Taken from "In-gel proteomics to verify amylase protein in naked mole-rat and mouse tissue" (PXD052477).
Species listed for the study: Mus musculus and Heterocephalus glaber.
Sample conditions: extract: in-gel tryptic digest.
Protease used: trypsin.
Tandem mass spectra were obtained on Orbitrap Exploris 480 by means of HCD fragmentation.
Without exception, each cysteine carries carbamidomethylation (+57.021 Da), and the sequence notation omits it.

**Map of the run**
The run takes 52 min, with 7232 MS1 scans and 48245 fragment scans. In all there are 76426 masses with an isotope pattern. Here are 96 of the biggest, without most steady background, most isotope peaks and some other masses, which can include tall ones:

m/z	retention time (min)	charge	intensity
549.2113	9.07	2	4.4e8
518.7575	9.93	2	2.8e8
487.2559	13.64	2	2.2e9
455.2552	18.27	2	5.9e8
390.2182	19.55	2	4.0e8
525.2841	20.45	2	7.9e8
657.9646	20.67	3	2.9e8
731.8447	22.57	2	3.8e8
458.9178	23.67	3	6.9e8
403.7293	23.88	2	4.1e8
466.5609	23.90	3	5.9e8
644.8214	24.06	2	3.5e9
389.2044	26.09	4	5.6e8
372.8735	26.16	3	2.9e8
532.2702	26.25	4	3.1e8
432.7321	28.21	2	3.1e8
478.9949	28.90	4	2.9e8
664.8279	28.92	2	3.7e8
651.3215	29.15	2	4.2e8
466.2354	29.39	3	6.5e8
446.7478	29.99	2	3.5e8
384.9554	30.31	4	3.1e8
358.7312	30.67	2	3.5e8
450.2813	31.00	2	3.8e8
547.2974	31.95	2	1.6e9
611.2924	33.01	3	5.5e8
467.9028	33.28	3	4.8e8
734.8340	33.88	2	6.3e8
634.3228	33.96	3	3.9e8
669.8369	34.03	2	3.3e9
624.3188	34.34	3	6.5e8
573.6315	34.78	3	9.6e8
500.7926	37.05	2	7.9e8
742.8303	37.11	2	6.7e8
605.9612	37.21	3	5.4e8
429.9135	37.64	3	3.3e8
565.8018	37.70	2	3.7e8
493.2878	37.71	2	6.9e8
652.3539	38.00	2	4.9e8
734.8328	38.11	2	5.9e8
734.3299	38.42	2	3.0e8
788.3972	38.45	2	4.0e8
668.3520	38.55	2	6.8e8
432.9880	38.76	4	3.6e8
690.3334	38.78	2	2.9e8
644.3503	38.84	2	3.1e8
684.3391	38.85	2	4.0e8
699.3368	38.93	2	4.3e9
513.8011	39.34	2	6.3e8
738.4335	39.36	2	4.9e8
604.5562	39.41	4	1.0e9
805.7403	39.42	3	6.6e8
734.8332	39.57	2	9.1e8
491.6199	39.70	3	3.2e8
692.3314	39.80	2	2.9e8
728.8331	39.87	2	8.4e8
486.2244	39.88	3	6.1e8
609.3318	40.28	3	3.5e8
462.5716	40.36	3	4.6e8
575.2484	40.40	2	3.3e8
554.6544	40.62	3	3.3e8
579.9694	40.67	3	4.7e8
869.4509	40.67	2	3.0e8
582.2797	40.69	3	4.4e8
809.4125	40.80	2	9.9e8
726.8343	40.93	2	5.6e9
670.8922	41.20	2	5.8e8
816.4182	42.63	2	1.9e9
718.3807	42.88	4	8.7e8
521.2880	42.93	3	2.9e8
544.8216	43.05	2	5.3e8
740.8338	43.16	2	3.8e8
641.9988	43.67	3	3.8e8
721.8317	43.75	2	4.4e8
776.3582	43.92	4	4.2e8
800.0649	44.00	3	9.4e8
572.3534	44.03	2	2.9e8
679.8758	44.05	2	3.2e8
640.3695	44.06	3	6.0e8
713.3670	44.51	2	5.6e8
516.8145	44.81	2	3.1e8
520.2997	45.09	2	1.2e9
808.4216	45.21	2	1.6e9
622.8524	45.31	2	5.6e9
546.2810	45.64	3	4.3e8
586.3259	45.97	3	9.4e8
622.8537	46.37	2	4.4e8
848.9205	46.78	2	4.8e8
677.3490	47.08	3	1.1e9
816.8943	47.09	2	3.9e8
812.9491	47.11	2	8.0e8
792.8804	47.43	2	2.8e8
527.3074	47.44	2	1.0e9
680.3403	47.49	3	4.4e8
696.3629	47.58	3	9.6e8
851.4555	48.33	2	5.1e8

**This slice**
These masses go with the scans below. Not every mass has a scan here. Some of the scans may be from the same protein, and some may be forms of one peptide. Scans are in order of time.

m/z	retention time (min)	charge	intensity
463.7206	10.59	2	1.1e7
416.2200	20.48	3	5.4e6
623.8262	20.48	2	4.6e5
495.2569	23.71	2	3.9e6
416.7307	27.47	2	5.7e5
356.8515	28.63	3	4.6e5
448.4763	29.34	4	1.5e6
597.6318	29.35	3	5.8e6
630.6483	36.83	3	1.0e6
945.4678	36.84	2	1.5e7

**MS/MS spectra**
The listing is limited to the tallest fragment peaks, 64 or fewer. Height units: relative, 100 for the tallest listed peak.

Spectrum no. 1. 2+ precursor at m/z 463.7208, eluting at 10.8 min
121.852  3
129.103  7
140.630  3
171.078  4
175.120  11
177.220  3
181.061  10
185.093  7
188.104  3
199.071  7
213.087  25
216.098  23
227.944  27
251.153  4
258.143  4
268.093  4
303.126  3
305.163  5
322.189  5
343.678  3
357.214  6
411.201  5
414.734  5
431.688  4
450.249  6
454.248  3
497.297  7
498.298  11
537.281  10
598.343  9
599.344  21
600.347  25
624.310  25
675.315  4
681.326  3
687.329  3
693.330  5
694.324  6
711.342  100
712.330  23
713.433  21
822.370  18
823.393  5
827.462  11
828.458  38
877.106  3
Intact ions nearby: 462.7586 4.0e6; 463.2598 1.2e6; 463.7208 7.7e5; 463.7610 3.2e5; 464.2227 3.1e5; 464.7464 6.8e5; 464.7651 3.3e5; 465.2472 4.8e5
Ion assignments: 175.120 y1, 322.189 y2, 450.249 y3, 537.281 y4, 624.310 y5, 711.342 y6, 216.098 b2, 303.126 b3, 305.163 y2-NH3, 693.330 y6-H2O, 694.324 y6-NH3, 822.370 y7-NH3, 411.201 y7-H2O++, 199.071 b2-NH3, 188.104 a2
Ranking:
- SQSSSQFR: near certain
Protein: Serine/threonine-protein phosphatase 2A 56 kDa regulatory subunit epsilon isoform (Ppp2r5e, Q61151, Mus musculus)

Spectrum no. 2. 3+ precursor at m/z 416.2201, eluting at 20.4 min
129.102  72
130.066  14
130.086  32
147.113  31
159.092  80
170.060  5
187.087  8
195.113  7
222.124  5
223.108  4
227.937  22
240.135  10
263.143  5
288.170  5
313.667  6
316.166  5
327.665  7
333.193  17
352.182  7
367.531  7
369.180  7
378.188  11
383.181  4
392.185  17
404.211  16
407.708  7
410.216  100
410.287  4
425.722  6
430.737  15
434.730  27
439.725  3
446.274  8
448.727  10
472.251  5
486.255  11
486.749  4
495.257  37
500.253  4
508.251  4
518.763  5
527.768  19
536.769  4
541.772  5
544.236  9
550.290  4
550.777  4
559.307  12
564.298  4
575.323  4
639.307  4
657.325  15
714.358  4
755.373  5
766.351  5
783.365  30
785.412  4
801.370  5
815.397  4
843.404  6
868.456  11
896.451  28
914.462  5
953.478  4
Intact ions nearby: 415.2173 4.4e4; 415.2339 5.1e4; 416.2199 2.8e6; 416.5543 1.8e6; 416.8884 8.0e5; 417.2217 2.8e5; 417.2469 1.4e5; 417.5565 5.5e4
Ion assignments: 147.113 y1, 333.193 y2, 446.274 y3, 575.323 y4, 430.737 y6++, 495.257 y7++, 559.307 y8++, 801.370 b6, 914.462 b7, 550.777 b8++, 129.102 y1-H2O, 130.086 y1-NH3, 316.166 y2-NH3, 486.255 y7-H2O++, 486.749 y7-NH3++, 240.135 b2-H2O, 369.180 b3-H2O, 263.143 b4-H2O++, 327.665 b5-H2O++, 783.365 b6-H2O, 392.185 b6-H2O++, 896.451 b7-H2O, 448.727 b7-H2O++, 541.772 b8-H2O++, 410.216 parent-H2O+++, 544.236 internal EREE, 159.092 Imm-W
Ranking:
- EKEREELWK: near certain
Protein: Serine/threonine-protein phosphatase 2A 56 kDa regulatory subunit epsilon isoform (Ppp2r5e, Q61151, Mus musculus)

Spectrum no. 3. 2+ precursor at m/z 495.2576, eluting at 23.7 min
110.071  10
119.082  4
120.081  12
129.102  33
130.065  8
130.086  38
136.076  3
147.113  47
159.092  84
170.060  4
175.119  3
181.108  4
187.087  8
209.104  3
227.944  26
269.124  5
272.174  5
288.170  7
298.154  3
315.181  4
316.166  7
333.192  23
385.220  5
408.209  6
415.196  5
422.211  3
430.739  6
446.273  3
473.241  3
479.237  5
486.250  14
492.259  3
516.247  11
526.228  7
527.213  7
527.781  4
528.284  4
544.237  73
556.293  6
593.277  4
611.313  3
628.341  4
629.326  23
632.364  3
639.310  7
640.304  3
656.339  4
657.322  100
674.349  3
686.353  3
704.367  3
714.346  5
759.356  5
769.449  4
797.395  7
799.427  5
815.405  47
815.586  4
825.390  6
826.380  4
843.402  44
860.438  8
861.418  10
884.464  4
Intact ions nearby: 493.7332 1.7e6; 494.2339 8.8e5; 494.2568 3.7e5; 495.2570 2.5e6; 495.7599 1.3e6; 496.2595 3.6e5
Compared with scan 2, the neutral mass is about 257.14 Da lighter. Shared peaks include that scan's y1, y2, y3 and y6++. Moved by the same mass, divided by the ion's charge: scan 2's b6 to 544.237 (b4 here), b7 to 657.322 (b5 here), b8++ to 422.211 (b6++ here).
Ion assignments: 147.113 y1, 333.192 y2, 446.273 y3, 704.367 y5, 430.739 y6++, 415.196 b3, 544.237 b4, 657.322 b5, 843.402 b6, 422.211 b6++, 129.102 y1-H2O, 130.086 y1-NH3, 315.181 y2-H2O, 316.166 y2-NH3, 686.353 y5-H2O, 269.124 b2-NH3, 526.228 b4-H2O, 527.213 b4-NH3, 639.310 b5-H2O, 640.304 b5-NH3, 825.390 b6-H2O, 826.380 b6-NH3, 629.326 a5, 815.405 a6, 486.250 parent-H2O++, 159.092 Imm-W
Ranking:
- EREELWK: near certain
Protein: Serine/threonine-protein phosphatase 2A 56 kDa regulatory subunit epsilon isoform (Ppp2r5e, Q61151, Mus musculus) (or a close relative)

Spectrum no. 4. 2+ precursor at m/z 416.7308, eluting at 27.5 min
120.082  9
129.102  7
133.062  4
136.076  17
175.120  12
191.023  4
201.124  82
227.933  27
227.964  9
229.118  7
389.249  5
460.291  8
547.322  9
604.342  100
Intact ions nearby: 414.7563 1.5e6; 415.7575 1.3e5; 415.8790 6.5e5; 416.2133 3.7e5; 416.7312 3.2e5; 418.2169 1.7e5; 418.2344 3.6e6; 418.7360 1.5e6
Ion assignments: 175.120 y1, 389.249 y3, 460.291 y4, 547.322 y5, 604.342 y6, 229.118 b2, 201.124 a2
Ranking:
- DIGSALTR: near certain
Protein: Protein MTSS 2 (Mtss2, Q6P9S0, Mus musculus)

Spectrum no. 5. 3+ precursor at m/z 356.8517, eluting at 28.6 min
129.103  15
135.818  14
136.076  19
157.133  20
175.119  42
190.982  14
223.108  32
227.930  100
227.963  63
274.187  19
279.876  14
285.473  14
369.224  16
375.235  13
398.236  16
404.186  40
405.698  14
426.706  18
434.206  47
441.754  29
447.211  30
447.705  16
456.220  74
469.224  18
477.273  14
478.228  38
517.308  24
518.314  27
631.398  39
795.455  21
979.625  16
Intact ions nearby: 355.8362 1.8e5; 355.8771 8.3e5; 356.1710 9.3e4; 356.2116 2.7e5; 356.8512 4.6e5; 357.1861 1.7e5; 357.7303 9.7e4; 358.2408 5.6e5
Ion assignments: -
Ranking: unidentified

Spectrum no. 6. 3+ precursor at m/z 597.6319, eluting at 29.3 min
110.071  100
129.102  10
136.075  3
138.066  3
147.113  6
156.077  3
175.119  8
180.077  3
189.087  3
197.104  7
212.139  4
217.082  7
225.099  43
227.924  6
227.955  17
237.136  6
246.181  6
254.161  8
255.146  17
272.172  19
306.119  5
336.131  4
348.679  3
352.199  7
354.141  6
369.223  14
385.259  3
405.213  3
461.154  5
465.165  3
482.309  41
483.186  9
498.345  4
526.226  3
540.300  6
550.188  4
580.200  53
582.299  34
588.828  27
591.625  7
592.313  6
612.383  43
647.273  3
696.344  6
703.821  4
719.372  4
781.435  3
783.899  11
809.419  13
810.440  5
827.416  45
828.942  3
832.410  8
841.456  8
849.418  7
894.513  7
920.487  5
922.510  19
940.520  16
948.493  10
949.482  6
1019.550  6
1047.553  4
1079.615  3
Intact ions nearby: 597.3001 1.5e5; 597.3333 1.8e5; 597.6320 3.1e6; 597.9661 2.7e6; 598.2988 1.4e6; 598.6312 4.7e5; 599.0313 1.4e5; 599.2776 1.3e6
Ion assignments: 175.119 y1, 272.172 y2, 385.259 y3, 498.345 y4, 612.383 y5, 841.456 y7, 940.520 y8, 719.372 y12++, 783.899 y13++, 827.416 y14++, 225.099 b2, 354.141 b3, 483.186 b4, 647.273 b11++, 703.821 b12++, 254.161 y2-H2O, 255.146 y2-NH3, 922.510 y8-H2O, 540.300 y9-NH3++, 588.828 y10-NH3++, 336.131 b3-H2O, 580.200 b5-H2O, 197.104 a2, 591.625 parent-H2O+++, 189.087 internal SE-CO, 217.082 internal SE, 461.154 internal SEED, 582.299 internal PRVND, 696.344 internal PRVNDN, 110.071 Imm-H
Ranking:
- HSEEDPRVNDNLIPR: near certain
Protein: unspecific monooxygenase (GW7_17486, G5AW16, Heterocephalus glaber)

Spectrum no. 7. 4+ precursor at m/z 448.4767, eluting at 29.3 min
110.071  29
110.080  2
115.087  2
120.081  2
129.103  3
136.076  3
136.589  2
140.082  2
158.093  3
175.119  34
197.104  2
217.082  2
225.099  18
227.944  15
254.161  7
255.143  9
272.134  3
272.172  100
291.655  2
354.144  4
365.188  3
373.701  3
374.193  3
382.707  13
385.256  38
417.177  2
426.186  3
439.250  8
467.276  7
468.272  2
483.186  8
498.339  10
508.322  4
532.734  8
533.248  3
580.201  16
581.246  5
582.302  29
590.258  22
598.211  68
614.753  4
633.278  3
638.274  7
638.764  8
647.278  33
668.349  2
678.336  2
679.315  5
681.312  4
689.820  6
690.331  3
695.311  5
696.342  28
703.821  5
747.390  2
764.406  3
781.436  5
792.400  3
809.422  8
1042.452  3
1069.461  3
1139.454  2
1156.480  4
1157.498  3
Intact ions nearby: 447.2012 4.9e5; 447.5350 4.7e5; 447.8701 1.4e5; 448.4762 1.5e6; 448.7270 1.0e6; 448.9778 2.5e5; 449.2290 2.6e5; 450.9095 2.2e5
The same neutral mass as scan 6, in a different charge state and at about the same time. Shared peaks include that scan's b3, b4, b11++, b12++, y1, y2, y3 and y4.
Ion assignments: 175.119 y1, 272.172 y2, 136.589 y2++, 385.256 y3, 498.339 y4, 225.099 b2, 354.144 b3, 483.186 b4, 598.211 b5, 426.186 b7++, 590.258 b10++, 647.278 b11++, 703.821 b12++, 158.093 y1-NH3, 254.161 y2-H2O, 255.143 y2-NH3, 580.201 b5-H2O, 417.177 b7-H2O++, 581.246 b10-H2O++, 638.274 b11-H2O++, 638.764 b11-NH3++, 695.311 b12-NH3++, 197.104 a2, 217.082 internal SE, 467.276 internal PRVN, 582.302 internal PRVND, 696.342 internal PRVNDN, 110.071 Imm-H
Ranking:
- HSEEDPRVNDNLIPR: near certain
Protein: unspecific monooxygenase (GW7_17486, G5AW16, Heterocephalus glaber)

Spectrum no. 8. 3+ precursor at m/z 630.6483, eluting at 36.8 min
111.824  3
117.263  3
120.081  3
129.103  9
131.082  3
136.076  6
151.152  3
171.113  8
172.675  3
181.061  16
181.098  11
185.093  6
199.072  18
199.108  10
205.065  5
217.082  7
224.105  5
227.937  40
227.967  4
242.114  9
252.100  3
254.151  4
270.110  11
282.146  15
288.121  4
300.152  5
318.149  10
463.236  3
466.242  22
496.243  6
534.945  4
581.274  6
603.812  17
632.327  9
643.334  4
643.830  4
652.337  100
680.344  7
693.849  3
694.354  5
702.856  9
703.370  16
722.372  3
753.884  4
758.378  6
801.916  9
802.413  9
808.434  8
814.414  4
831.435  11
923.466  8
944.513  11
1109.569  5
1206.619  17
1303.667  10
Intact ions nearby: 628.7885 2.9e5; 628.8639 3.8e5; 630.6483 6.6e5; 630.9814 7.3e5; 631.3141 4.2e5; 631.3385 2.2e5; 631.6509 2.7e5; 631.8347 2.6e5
Ion assignments: 466.242 y4, 581.274 y5, 680.344 y6, 808.434 y7, 923.466 y8, 1109.569 y10, 1206.619 y11, 603.812 y11++, 1303.667 y12, 652.337 y12++, 702.856 y13++, 801.916 y15++, 534.945 y15+++, 217.082 b2, 288.121 b3, 643.334 y12-H2O++, 643.830 y12-NH3++, 693.849 y13-H2O++, 694.354 y13-NH3++, 199.072 b2-H2O, 270.110 b3-H2O, 171.113 internal PT-CO, 181.098 internal PT-H2O, 185.093 internal PS, 199.108 internal PT, 282.146 internal PPS, 496.243 internal PPSVD, 120.081 Imm-F, 802.413 y15++ 13C
Ranking:
- (+42.01)-SSAPTTPPSVDKVDGFSR: near certain
Protein: Serine/threonine-protein phosphatase 2A 56 kDa regulatory subunit epsilon isoform (Ppp2r5e, Q61151, Mus musculus)

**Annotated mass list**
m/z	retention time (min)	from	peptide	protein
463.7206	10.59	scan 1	SQSSSQFR	Ppp2r5e
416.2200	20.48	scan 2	EKEREELWK	Ppp2r5e
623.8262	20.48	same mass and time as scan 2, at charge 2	EKEREELWK	Ppp2r5e
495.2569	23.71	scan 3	EREELWK	Ppp2r5e (or a close relative)
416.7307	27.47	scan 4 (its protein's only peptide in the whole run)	DIGSALTR	Mtss2 (rests on one peptide)
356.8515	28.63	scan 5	unassigned	-
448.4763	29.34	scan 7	HSEEDPRVNDNLIPR	unspecific monooxygenase (G5AW16)
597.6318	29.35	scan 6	HSEEDPRVNDNLIPR	unspecific monooxygenase (G5AW16)
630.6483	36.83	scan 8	(+42.01)-SSAPTTPPSVDKVDGFSR	Ppp2r5e
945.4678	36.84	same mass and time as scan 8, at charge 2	(+42.01)-SSAPTTPPSVDKVDGFSR	Ppp2r5e

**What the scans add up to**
- Scans 1, 2, 3 and 8: 4 peptides of Serine/threonine-protein phosphatase 2A 56 kDa regulatory subunit epsilon isoform (Ppp2r5e, Q61151, Mus musculus). These scans cover residues 2-19, 30-37 and 440-448 of its 467 residues. 1 of the peptides could also come from a close relative.